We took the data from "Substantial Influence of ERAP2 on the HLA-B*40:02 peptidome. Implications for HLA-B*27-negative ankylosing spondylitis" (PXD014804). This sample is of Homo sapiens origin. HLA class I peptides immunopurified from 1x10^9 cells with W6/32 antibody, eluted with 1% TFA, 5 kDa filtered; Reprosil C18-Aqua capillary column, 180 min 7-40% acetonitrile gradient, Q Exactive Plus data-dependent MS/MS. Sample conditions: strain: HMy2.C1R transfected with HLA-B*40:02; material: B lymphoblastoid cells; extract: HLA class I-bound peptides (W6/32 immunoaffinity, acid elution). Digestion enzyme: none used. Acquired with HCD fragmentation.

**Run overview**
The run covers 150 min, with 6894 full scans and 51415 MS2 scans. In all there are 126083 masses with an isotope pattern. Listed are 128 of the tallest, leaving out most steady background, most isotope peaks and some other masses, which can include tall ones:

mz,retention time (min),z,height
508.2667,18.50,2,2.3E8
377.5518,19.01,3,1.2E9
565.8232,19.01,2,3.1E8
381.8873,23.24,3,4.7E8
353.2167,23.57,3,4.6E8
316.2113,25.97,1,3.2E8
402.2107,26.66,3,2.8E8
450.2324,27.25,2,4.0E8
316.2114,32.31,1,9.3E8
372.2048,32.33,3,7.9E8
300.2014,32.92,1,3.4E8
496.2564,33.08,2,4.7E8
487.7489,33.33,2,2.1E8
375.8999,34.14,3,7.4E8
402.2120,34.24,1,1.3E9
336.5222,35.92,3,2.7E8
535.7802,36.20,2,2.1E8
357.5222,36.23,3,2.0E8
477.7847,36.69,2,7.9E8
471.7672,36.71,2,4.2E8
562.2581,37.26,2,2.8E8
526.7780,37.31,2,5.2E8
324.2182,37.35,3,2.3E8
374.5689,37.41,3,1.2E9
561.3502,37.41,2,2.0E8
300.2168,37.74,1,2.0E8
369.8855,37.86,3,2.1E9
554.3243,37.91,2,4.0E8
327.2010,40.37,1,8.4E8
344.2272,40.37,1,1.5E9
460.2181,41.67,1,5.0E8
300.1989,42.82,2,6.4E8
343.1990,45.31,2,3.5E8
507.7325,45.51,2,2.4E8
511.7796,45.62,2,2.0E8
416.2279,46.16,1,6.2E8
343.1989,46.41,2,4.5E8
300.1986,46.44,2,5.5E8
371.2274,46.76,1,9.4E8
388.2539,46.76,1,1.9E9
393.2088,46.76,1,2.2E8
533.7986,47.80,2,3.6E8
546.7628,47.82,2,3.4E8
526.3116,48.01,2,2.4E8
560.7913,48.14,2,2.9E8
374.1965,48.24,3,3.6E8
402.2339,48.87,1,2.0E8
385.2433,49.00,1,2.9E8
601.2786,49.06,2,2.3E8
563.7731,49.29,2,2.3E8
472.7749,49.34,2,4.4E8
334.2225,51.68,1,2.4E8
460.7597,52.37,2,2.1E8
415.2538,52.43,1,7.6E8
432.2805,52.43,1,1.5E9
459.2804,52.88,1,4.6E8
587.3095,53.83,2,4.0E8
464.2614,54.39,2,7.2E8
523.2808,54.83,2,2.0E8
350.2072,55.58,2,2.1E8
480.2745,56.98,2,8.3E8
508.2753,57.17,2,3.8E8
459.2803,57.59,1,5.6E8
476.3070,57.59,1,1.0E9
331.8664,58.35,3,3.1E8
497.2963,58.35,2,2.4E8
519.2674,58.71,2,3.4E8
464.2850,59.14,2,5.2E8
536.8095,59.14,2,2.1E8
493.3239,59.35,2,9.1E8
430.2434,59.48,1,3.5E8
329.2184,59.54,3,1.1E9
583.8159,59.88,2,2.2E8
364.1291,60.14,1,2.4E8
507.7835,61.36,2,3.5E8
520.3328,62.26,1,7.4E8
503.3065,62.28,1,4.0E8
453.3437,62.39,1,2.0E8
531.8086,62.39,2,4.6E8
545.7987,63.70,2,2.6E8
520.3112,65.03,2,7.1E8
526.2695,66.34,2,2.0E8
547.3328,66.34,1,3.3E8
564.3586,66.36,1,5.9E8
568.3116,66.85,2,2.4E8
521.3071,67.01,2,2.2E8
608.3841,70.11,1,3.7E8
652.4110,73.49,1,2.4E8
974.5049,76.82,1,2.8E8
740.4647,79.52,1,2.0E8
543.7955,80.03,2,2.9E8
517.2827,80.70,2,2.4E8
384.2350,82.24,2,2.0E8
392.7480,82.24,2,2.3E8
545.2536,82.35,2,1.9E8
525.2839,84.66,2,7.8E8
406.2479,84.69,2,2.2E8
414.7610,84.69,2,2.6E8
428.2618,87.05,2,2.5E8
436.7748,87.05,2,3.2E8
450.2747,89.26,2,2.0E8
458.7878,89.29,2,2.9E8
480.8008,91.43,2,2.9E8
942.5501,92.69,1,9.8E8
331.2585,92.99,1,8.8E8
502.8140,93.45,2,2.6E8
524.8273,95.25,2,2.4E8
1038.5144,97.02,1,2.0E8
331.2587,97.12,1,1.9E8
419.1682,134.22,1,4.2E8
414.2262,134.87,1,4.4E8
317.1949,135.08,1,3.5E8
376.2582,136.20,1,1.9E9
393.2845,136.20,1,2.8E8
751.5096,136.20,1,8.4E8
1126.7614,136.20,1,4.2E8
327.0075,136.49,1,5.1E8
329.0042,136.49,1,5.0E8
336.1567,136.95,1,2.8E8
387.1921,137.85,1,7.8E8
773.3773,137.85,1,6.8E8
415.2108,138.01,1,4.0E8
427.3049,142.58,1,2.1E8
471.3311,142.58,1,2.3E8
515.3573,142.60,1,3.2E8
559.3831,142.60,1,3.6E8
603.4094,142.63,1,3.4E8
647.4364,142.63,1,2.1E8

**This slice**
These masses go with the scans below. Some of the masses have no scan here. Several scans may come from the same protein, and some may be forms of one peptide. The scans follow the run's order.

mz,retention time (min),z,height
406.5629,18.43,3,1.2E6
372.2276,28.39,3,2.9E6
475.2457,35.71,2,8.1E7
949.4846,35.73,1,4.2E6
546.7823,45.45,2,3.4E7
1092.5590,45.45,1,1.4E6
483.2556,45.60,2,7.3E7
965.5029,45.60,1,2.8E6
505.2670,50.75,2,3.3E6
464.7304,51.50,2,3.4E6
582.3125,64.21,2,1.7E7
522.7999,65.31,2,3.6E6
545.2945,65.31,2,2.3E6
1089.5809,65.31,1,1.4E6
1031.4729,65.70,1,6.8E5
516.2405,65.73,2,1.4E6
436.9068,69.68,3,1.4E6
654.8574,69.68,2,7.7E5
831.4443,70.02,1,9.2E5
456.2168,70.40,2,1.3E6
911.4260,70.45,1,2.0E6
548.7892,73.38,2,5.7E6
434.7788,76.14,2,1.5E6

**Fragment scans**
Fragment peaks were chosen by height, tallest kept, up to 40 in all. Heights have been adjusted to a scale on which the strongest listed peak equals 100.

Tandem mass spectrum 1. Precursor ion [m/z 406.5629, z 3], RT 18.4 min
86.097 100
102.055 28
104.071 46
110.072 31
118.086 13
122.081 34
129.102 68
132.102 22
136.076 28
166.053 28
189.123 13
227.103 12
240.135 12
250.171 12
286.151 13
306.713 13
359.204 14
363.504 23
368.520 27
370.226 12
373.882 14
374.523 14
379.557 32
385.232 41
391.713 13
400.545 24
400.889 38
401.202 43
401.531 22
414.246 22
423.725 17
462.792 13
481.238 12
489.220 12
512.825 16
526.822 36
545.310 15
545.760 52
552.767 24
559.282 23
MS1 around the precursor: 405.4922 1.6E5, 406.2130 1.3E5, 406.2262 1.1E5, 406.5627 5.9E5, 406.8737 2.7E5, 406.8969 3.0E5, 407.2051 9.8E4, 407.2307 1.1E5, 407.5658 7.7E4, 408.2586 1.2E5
Peak annotations: 166.053 = y1 +M(+15.99) | 286.151 = b2 +RE | 414.246 = b3 +K | 462.792 = b7(2+) | 526.822 = b8(2+) +Q | 385.232 = prec-CH4SO(3+) | 400.889 = prec-NH3(3+) | 86.097 = L/I immonium | 102.055 = E immonium
Rank 1: REKLIRQQM(+15.99)
Confidence in the match: medium
Also possible: KRELQRLQM(+15.99), very low
More than one sequence is compatible with the scan.
From: Switch-associated protein 70 (SWAP70, Q9UH65), if the peptide is right

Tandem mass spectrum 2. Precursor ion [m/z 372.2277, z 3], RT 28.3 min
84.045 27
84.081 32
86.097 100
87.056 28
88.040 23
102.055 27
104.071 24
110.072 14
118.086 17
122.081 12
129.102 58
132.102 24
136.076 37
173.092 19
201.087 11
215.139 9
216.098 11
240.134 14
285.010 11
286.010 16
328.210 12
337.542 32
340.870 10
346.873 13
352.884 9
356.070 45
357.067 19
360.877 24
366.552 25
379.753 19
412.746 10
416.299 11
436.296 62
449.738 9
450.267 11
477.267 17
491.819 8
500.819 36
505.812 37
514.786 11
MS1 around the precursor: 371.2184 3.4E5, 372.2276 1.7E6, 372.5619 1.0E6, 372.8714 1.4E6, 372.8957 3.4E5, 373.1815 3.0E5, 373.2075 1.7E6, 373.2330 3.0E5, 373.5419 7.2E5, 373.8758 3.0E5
Peak annotations: 132.102 = y1 +L | 416.299 = y3 +KR | 379.753 = y6(2+) +RSV | 436.296 = y7(2+) +I | 500.819 = y8(2+) +E | 87.056 = a1 | 216.098 = a2 | 366.552 = prec-NH3(3+) | 84.045 = E-H2O immonium | 84.081 = K-NH3 immonium | 86.097 = L/I immonium | 102.055 = E immonium
Rank 1: NEIRSVKRL
Confidence in the match: fairly high
From: F-box only protein 7 (FBXO7, Q9Y3I1)

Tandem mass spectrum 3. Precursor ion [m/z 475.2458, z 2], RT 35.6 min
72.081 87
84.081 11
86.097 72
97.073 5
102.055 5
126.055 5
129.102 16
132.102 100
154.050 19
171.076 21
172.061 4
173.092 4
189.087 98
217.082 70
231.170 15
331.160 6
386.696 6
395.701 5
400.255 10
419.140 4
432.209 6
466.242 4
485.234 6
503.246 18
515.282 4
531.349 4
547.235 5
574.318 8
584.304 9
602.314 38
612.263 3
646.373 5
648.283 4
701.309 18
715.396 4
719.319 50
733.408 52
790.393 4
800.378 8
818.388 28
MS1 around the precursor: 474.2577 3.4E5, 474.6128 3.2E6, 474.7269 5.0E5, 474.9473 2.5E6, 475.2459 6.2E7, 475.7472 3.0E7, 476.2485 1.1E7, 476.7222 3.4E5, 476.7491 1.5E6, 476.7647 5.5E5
Peak annotations: 132.102 = y1 +L | 231.170 = y2 +V | 531.349 = y5 +KTA | 646.373 = y6 +D | 733.408 = y7 +S | 217.082 = b2 +SE | 419.140 = b4 +SD | 547.235 = b5 +K | 648.283 = b6 +T | 719.319 = b7 +A | 818.388 = b8 +V | 715.396 = y7-H2O | 701.309 = b7-H2O | 800.378 = b8-H2O | 189.087 = a2 | 790.393 = a8 | 466.242 = prec-H2O(2+) | 173.092 = internal-TA | 331.160 = internal-SDK | 400.255 = internal-KTAV | 432.209 = internal-SDKT | 72.081 = V immonium | 84.081 = K-NH3 immonium | 86.097 = L/I immonium | 102.055 = E immonium
Rank 1: SESDKTAVL
Confidence in the match: high
From: Transforming acidic coiled-coil-containing protein 1 (TACC1, O75410)

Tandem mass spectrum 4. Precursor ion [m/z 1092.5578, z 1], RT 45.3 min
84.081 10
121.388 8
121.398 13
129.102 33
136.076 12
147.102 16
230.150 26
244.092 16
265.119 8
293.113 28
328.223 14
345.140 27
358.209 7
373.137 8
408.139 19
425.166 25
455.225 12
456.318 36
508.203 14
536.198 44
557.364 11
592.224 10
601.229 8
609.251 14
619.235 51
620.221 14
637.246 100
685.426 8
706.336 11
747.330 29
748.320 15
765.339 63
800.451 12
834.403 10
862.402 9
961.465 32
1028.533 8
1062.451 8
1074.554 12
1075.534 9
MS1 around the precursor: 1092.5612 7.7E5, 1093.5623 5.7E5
Peak annotations: 328.223 = y3 +PVL | 456.318 = y4 +K | 557.364 = y5 +T | 685.426 = y6 +Q | 800.451 = y7 +D | 293.113 = b2 +YE | 408.139 = b3 +D | 536.198 = b4 +Q | 637.246 = b5 +T | 765.339 = b6 +K | 862.402 = b7 +P | 961.465 = b8 +V | 619.235 = b5-H2O | 620.221 = b5-NH3 | 747.330 = b6-H2O | 748.320 = b6-NH3 | 265.119 = a2 | 508.203 = a4 | 609.251 = a5 | 834.403 = a7 | 1074.554 = prec-H2O | 1075.534 = prec-NH3 | 230.150 = internal-TK | 244.092 = internal-DQ | 345.140 = internal-DQT | 358.209 = internal-QTK | 373.137 = internal-EDQ | 84.081 = K-NH3 immonium | 136.076 = Y immonium
Rank 1: YEDQTKPVL
Confidence in the match: high
From: GTP:AMP phosphotransferase AK3, mitochondrial (AK3, Q9UIJ7)

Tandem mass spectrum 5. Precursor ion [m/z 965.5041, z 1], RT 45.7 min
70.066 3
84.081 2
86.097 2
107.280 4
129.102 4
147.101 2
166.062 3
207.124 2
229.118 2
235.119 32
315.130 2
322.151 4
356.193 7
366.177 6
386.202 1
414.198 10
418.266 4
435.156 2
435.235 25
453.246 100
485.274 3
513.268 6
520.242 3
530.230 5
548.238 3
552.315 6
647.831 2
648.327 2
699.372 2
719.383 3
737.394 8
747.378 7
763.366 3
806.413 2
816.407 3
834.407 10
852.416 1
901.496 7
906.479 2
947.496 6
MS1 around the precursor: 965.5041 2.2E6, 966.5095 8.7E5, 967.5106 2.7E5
Peak annotations: 356.193 = y3 +HSL | 453.246 = y4 +P | 552.315 = y5 +V | 737.394 = y7 +GQ | 229.118 = b2 +VE | 414.198 = b4 +GQ | 513.268 = b5 +V | 747.378 = b7 +PH | 834.407 = b8 +S | 435.235 = y4-H2O | 719.383 = y7-H2O | 816.407 = b8-H2O | 386.202 = a4 | 485.274 = a5 | 806.413 = a8 | 947.496 = prec-H2O | 207.124 = internal-PH-CO | 235.119 = internal-PH | 315.130 = internal-EGQ | 322.151 = internal-PHS | 70.066 = P immonium | 86.097 = L/I immonium
Rank 1: VEGQVPHSL
Confidence in the match: high
From: F-box only protein 7 (FBXO7, Q9Y3I1)
Likely interfering peptide: GEM(+15.99)TLKSAL (1+, m/z 965.50): 418.266 = y4 | 435.156 = b4 | 548.238 = b5 | 763.366 = b7

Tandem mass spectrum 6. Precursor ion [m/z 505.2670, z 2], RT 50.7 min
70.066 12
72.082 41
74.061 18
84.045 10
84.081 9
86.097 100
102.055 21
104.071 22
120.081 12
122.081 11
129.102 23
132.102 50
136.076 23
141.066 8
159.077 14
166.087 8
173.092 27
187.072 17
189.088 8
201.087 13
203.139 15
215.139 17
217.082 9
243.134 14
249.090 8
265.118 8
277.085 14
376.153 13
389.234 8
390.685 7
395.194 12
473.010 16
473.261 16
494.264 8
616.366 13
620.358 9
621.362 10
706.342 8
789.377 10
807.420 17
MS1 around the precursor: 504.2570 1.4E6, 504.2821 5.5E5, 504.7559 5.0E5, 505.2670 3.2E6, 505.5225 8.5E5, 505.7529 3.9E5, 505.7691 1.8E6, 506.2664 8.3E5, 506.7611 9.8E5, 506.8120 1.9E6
Peak annotations: 203.139 = y2 +LA | 189.088 = b2 +TS | 706.342 = b7 | 789.377 = b8-H2O | 74.061 = a1 | 72.082 = V immonium | 86.097 = L/I immonium
Rank 1: TSVVMSTTLA
Confidence in the match: low

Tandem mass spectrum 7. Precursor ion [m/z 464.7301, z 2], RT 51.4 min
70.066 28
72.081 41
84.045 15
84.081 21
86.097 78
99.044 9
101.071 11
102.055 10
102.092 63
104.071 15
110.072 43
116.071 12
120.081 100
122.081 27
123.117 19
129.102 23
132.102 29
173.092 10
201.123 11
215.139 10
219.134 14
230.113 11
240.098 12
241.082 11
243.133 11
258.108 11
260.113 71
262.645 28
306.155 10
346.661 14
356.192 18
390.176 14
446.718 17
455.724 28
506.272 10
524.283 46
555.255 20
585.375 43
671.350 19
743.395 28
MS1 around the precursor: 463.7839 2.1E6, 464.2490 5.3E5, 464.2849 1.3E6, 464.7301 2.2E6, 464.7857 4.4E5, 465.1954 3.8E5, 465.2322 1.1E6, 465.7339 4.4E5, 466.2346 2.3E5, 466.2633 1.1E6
Peak annotations: 132.102 = y1 +L | 219.134 = y2 +S | 356.192 = y3 +H | 524.283 = y5 +PA | 262.645 = y5(2+) | 671.350 = y6 +F | 258.108 = b2 +QE | 201.123 = y2-H2O | 506.272 = y5-H2O | 240.098 = b2-H2O | 241.082 = b2-NH3 | 555.255 = b5-H2O | 346.661 = b6-H2O(2+) | 390.176 = b7-H2O(2+) | 101.071 = a1 | 230.113 = a2 | 455.724 = prec-H2O(2+) | 306.155 = internal-PAH | 70.066 = P immonium | 84.045 = E-H2O immonium | 86.097 = L/I immonium | 102.055 = E immonium | 110.072 = H immonium | 120.081 = F immonium
Rank 1: QEFPAHSL
Confidence in the match: high
From: Zinc finger and BTB domain-containing protein 32 (ZBTB32, Q9Y2Y4)

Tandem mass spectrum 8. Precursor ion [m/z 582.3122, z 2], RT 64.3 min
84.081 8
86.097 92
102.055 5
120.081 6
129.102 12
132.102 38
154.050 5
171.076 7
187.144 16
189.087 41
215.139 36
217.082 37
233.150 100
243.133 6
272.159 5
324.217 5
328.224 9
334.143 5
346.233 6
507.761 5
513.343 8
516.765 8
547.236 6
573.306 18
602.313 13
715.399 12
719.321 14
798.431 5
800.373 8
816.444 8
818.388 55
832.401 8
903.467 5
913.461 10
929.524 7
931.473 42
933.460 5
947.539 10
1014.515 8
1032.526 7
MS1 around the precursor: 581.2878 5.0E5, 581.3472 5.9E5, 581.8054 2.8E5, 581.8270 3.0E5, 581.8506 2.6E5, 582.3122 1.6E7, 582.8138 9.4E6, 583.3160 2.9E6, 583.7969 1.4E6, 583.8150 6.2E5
Compared with scan 3, this peptide measures about 214.13 Da heavier. The peaks in common include scan 3's b2, b5, b7, b8 and y1. Shifted by that mass: scan 3's y7 to 947.539 (y9 here).
Peak annotations: 132.102 = y1 +L | 233.150 = y2 +T | 346.233 = y3 +L | 947.539 = y9 | 217.082 = b2 +SE | 547.236 = b5 +SDK | 719.321 = b7 +TA | 818.388 = b8 +V | 931.473 = b9 +L | 1032.526 = b10 +T | 516.765 = b10(2+) | 215.139 = y2-H2O | 328.224 = y3-H2O | 929.524 = y9-H2O | 800.373 = b8-H2O | 913.461 = b9-H2O | 1014.515 = b10-H2O | 507.761 = b10-H2O(2+) | 189.087 = a2 | 573.306 = prec-H2O(2+) | 272.159 = internal-TAV | 84.081 = K-NH3 immonium | 86.097 = L/I immonium | 102.055 = E immonium
Rank 1: SESDKTAVLTL
Confidence in the match: high
From: Transforming acidic coiled-coil-containing protein 1 (TACC1, O75410)

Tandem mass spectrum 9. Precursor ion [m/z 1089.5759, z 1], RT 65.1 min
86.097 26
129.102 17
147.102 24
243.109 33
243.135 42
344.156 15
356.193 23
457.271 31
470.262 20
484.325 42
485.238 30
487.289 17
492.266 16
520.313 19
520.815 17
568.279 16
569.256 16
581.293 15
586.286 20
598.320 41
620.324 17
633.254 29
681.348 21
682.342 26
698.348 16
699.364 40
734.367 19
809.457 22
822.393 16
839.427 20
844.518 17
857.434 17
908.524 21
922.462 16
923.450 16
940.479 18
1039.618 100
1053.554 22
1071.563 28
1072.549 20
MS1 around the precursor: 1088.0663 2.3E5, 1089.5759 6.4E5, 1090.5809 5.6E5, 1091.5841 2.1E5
Peak annotations: 492.266 = y5 | 620.324 = y6 +Q | 734.367 = y7 +N | 243.135 = b2 +IE | 470.262 = b4 +IN | 598.320 = b5 +Q | 699.364 = b6 +T | 857.434 = b8 +GT | 581.293 = b5-NH3 | 681.348 = b6-H2O | 682.342 = b6-NH3 | 839.427 = b8-H2O | 940.479 = b9-H2O | 1071.563 = prec-H2O | 1072.549 = prec-NH3 | 344.156 = internal-NQT | 356.193 = internal-INQ | 485.238 = internal-EINQ | 86.097 = L/I immonium
Rank 1: IEINQTGTTL
Confidence in the match: high
From: RNA 3'-terminal phosphate cyclase-like protein (RCL1, Q9Y2P8)

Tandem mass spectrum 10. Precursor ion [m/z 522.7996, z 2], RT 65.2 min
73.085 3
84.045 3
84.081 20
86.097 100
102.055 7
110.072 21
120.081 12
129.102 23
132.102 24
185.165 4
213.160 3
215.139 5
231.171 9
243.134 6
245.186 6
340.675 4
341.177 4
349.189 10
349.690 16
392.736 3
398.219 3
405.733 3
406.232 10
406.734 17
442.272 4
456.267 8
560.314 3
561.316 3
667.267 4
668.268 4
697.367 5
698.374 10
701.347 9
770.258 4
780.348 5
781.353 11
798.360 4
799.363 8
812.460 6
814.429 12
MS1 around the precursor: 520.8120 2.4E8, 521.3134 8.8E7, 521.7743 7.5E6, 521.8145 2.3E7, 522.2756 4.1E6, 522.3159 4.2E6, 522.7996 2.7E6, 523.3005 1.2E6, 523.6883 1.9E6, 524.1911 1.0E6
Peak annotations: 132.102 = y1 +L | 231.171 = y2 +V | 701.347 = b6 | 814.429 = b7 +I | 213.160 = y2-H2O | 341.177 = b3-H2O | 84.045 = E-H2O immonium | 84.081 = K-NH3 immonium | 86.097 = L/I immonium | 102.055 = E immonium
Rank 1: TEKEVNIVL
Confidence in the match: medium
Also possible: TIQQLETVL, very low
More than one sequence is compatible with the scan.
From: Nitric oxide-associated protein 1 (NOA1, Q8NC60), if the peptide is right

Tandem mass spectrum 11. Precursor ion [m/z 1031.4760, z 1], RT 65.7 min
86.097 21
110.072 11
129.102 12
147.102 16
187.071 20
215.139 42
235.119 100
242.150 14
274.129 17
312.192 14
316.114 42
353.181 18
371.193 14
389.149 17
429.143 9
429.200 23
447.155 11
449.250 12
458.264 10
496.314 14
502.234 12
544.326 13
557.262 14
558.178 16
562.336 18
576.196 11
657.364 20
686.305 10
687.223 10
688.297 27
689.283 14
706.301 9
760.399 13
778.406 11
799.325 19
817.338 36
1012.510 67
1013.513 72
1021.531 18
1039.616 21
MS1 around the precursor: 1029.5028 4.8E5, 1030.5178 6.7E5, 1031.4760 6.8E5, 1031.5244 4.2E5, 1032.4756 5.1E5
Peak annotations: 215.139 = y2 +PV | 187.071 = b2 +GE | 316.114 = b3 +E | 429.200 = b4 +L | 557.262 = b5 +Q | 688.297 = b6 +M | 817.338 = b7 +E | 799.325 = b7-H2O | 353.181 = internal-ELQ-H2O | 371.193 = internal-ELQ | 389.149 = internal-QME | 502.234 = internal-ELQM | 86.097 = L/I immonium
Rank 1: GEELQMEPV
Confidence in the match: high
From: Prenylated Rab acceptor protein 1 (RABAC1, Q9UI14)

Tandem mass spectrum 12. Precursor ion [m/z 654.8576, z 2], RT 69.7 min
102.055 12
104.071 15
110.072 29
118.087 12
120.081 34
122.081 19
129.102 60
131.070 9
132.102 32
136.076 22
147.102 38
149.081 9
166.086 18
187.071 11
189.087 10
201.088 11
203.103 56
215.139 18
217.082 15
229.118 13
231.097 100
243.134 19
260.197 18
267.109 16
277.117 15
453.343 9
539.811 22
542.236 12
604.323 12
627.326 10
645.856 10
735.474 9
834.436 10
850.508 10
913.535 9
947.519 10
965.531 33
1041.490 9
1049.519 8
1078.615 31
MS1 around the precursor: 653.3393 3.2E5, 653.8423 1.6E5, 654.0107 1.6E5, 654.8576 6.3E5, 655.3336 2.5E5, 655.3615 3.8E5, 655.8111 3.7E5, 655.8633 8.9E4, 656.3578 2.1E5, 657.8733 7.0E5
Peak annotations: 132.102 = y1 +I | 260.197 = y2 +K | 735.474 = y6 | 850.508 = y7 +D | 965.531 = y8 +D | 1078.615 = y9 +I | 539.811 = y9(2+) | 231.097 = b2 +TE | 1049.519 = b9 | 947.519 = y8-H2O | 203.103 = a2 | 645.856 = prec-H2O(2+) | 189.087 = internal-DT-CO | 215.139 = internal-EI-CO | 217.082 = internal-DT | 229.118 = internal-ID | 243.134 = internal-EI | 102.055 = E immonium | 120.081 = F immonium
Rank 1: TEIDDTKVFKI
Confidence in the match: high
From: Disheveled-associated activator of morphogenesis 1 (DAAM1, Q9Y4D1)

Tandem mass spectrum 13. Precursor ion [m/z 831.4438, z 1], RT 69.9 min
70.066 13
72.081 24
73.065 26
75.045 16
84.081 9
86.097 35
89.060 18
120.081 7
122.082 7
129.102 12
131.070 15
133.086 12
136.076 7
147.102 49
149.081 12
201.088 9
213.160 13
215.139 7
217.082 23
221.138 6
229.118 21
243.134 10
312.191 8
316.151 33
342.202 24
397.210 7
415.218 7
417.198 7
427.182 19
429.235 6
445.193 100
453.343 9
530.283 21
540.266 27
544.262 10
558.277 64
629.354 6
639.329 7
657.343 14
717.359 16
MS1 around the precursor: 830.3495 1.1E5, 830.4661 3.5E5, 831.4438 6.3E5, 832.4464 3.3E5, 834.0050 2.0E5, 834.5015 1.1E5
Peak annotations: 217.082 = b2 +SE | 316.151 = b3 +V | 445.193 = b4 +E | 558.277 = b5 +I | 657.343 = b6 +V | 427.182 = b4-H2O | 540.266 = b5-H2O | 639.329 = b6-H2O | 417.198 = a4 | 530.283 = a5 | 629.354 = a6 | 213.160 = internal-IV | 215.139 = internal-EI-CO | 229.118 = internal-EV | 243.134 = internal-EI | 342.202 = internal-VEI | 72.081 = V immonium | 86.097 = L/I immonium
Rank 1: SEVEIVGV
Confidence in the match: fairly high
From: Protein ARK2N (ARK2N, Q96B23)

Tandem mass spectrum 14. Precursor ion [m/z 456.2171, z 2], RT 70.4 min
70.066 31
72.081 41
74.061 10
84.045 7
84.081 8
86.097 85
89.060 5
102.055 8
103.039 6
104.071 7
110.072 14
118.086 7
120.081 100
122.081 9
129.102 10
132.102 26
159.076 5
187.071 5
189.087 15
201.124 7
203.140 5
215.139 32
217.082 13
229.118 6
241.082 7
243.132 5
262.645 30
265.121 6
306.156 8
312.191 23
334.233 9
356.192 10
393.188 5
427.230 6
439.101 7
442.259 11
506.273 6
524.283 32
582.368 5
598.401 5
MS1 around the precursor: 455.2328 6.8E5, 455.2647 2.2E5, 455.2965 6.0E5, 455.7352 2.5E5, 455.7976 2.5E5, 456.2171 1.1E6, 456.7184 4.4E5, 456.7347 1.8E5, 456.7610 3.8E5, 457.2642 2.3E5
Compared with scan 7, the neutral mass is about 17.03 Da lighter. The peaks in common include that scan's y1, y3, y5 and y5(2+). Moved by the same mass: that scan's b2 to 241.082.
Peak annotations: 132.102 = y1 +L | 356.192 = y3 +HS | 427.230 = y4 +A | 524.283 = y5 +P | 262.645 = y5(2+) | 241.082 = b2 +(-17.03)-QE | 201.124 = y2-H2O | 506.273 = y5-H2O | 84.045 = a1 | 306.156 = internal-PAH | 393.188 = internal-PAHS | 70.066 = P immonium | 86.097 = L/I immonium | 102.055 = E immonium | 110.072 = H immonium | 120.081 = F immonium
Rank 1: (-17.03)-QEFPAHSL
Confidence in the match: high
From: Zinc finger and BTB domain-containing protein 32 (ZBTB32, Q9Y2Y4)

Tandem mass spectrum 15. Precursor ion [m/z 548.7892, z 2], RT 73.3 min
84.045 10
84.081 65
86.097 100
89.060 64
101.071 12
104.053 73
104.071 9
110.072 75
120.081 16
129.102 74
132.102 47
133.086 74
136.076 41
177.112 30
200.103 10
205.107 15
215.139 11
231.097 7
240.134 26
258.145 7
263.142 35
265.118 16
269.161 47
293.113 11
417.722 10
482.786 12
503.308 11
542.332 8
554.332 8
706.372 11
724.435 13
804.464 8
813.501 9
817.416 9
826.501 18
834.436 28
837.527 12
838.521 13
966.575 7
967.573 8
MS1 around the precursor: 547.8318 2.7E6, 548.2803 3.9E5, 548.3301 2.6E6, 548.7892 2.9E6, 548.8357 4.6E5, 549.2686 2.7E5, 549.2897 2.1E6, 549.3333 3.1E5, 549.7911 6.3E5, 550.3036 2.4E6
Peak annotations: 132.102 = y1 +I | 263.142 = y2 +M | 804.464 = y7 | 293.113 = b2 +YE | 706.372 = b6 | 834.436 = b7 +Q | 417.722 = b7(2+) | 817.416 = b7-NH3 | 265.118 = a2 | 84.045 = E-H2O immonium | 84.081 = K-NH3 immonium | 86.097 = L/I immonium | 101.071 = Q immonium | 104.053 = M immonium | 136.076 = Y immonium
Rank 1: YEKTIAQMI
Confidence in the match: high
From: Transforming acidic coiled-coil-containing protein 1 (TACC1, O75410) (or a close relative)

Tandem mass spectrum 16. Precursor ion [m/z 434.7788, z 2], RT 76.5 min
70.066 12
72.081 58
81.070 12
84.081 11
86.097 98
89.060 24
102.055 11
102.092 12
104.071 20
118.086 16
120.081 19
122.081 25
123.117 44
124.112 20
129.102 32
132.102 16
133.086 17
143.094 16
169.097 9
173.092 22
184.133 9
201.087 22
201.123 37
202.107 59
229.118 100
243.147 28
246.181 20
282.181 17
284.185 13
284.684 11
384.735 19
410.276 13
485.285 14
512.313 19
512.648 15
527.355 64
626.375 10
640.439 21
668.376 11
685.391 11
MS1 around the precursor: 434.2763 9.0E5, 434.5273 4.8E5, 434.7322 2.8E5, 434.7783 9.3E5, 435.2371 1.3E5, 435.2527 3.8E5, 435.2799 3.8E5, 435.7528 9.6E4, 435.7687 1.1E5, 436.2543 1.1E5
Peak annotations: 118.086 = y1 +V | 246.181 = y2 +K | 527.355 = y5 +PAL | 640.439 = y6 +I | 229.118 = b2 +VE | 201.123 = a2 | 169.097 = internal-PA | 282.181 = internal-IPA | 410.276 = internal-PALK | 70.066 = P immonium | 72.081 = V immonium | 84.081 = K-NH3 immonium | 86.097 = L/I immonium | 102.055 = E immonium
Rank 1: VEIPALKV
Confidence in the match: high
From: Selenocysteine-specific elongation factor (EEFSEC, P57772)

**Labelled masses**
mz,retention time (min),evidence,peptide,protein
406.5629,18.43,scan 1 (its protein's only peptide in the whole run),REKLIRQQM(+15.99) (uncertain),"SWAP70, if the peptide is right (rests on one peptide)"
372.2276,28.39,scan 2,NEIRSVKRL,FBXO7
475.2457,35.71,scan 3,SESDKTAVL,TACC1
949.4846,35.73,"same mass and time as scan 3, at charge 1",SESDKTAVL,TACC1
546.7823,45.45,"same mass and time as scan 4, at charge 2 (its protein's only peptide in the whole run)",YEDQTKPVL,AK3 (rests on one peptide)
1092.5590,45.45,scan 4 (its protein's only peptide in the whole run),YEDQTKPVL,AK3 (rests on one peptide)
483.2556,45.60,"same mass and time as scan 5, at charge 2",VEGQVPHSL,FBXO7
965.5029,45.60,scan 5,VEGQVPHSL,FBXO7
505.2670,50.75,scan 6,TSVVMSTTLA (only a guess),-
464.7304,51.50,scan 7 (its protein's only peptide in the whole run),QEFPAHSL,ZBTB32 (rests on one peptide)
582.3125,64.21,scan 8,SESDKTAVLTL,TACC1
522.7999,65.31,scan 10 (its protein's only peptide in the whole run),TEKEVNIVL (uncertain),"NOA1, if the peptide is right (rests on one peptide)"
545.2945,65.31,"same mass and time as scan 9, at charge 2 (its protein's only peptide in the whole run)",IEINQTGTTL,RCL1 (rests on one peptide)
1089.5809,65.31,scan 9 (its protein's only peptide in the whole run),IEINQTGTTL,RCL1 (rests on one peptide)
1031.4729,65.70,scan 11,GEELQMEPV,RABAC1
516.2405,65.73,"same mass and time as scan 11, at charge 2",GEELQMEPV,RABAC1
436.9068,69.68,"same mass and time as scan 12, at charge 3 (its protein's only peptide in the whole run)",TEIDDTKVFKI,DAAM1 (rests on one peptide)
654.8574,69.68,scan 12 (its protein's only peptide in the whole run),TEIDDTKVFKI,DAAM1 (rests on one peptide)
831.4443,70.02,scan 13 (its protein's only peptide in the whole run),SEVEIVGV,ARK2N (rests on one peptide)
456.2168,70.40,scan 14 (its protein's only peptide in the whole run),(-17.03)-QEFPAHSL,ZBTB32 (rests on one peptide)
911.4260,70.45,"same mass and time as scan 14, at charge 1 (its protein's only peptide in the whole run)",(-17.03)-QEFPAHSL,ZBTB32 (rests on one peptide)
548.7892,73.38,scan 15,YEKTIAQMI,TACC1 (or a close relative)
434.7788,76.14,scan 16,VEIPALKV,EEFSEC

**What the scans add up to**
- Scans 2 and 5: 2 peptides of F-box only protein 7 (FBXO7, Q9Y3I1). These scans cover residues 175-183 and 269-277 of its 522 residues.
- Scans 3, 8 and 15: 3 peptides of Transforming acidic coiled-coil-containing protein 1 (TACC1, O75410). These scans cover residues 599-609 and 645-653 of its 805 residues. 1 of the peptides could also come from a close relative.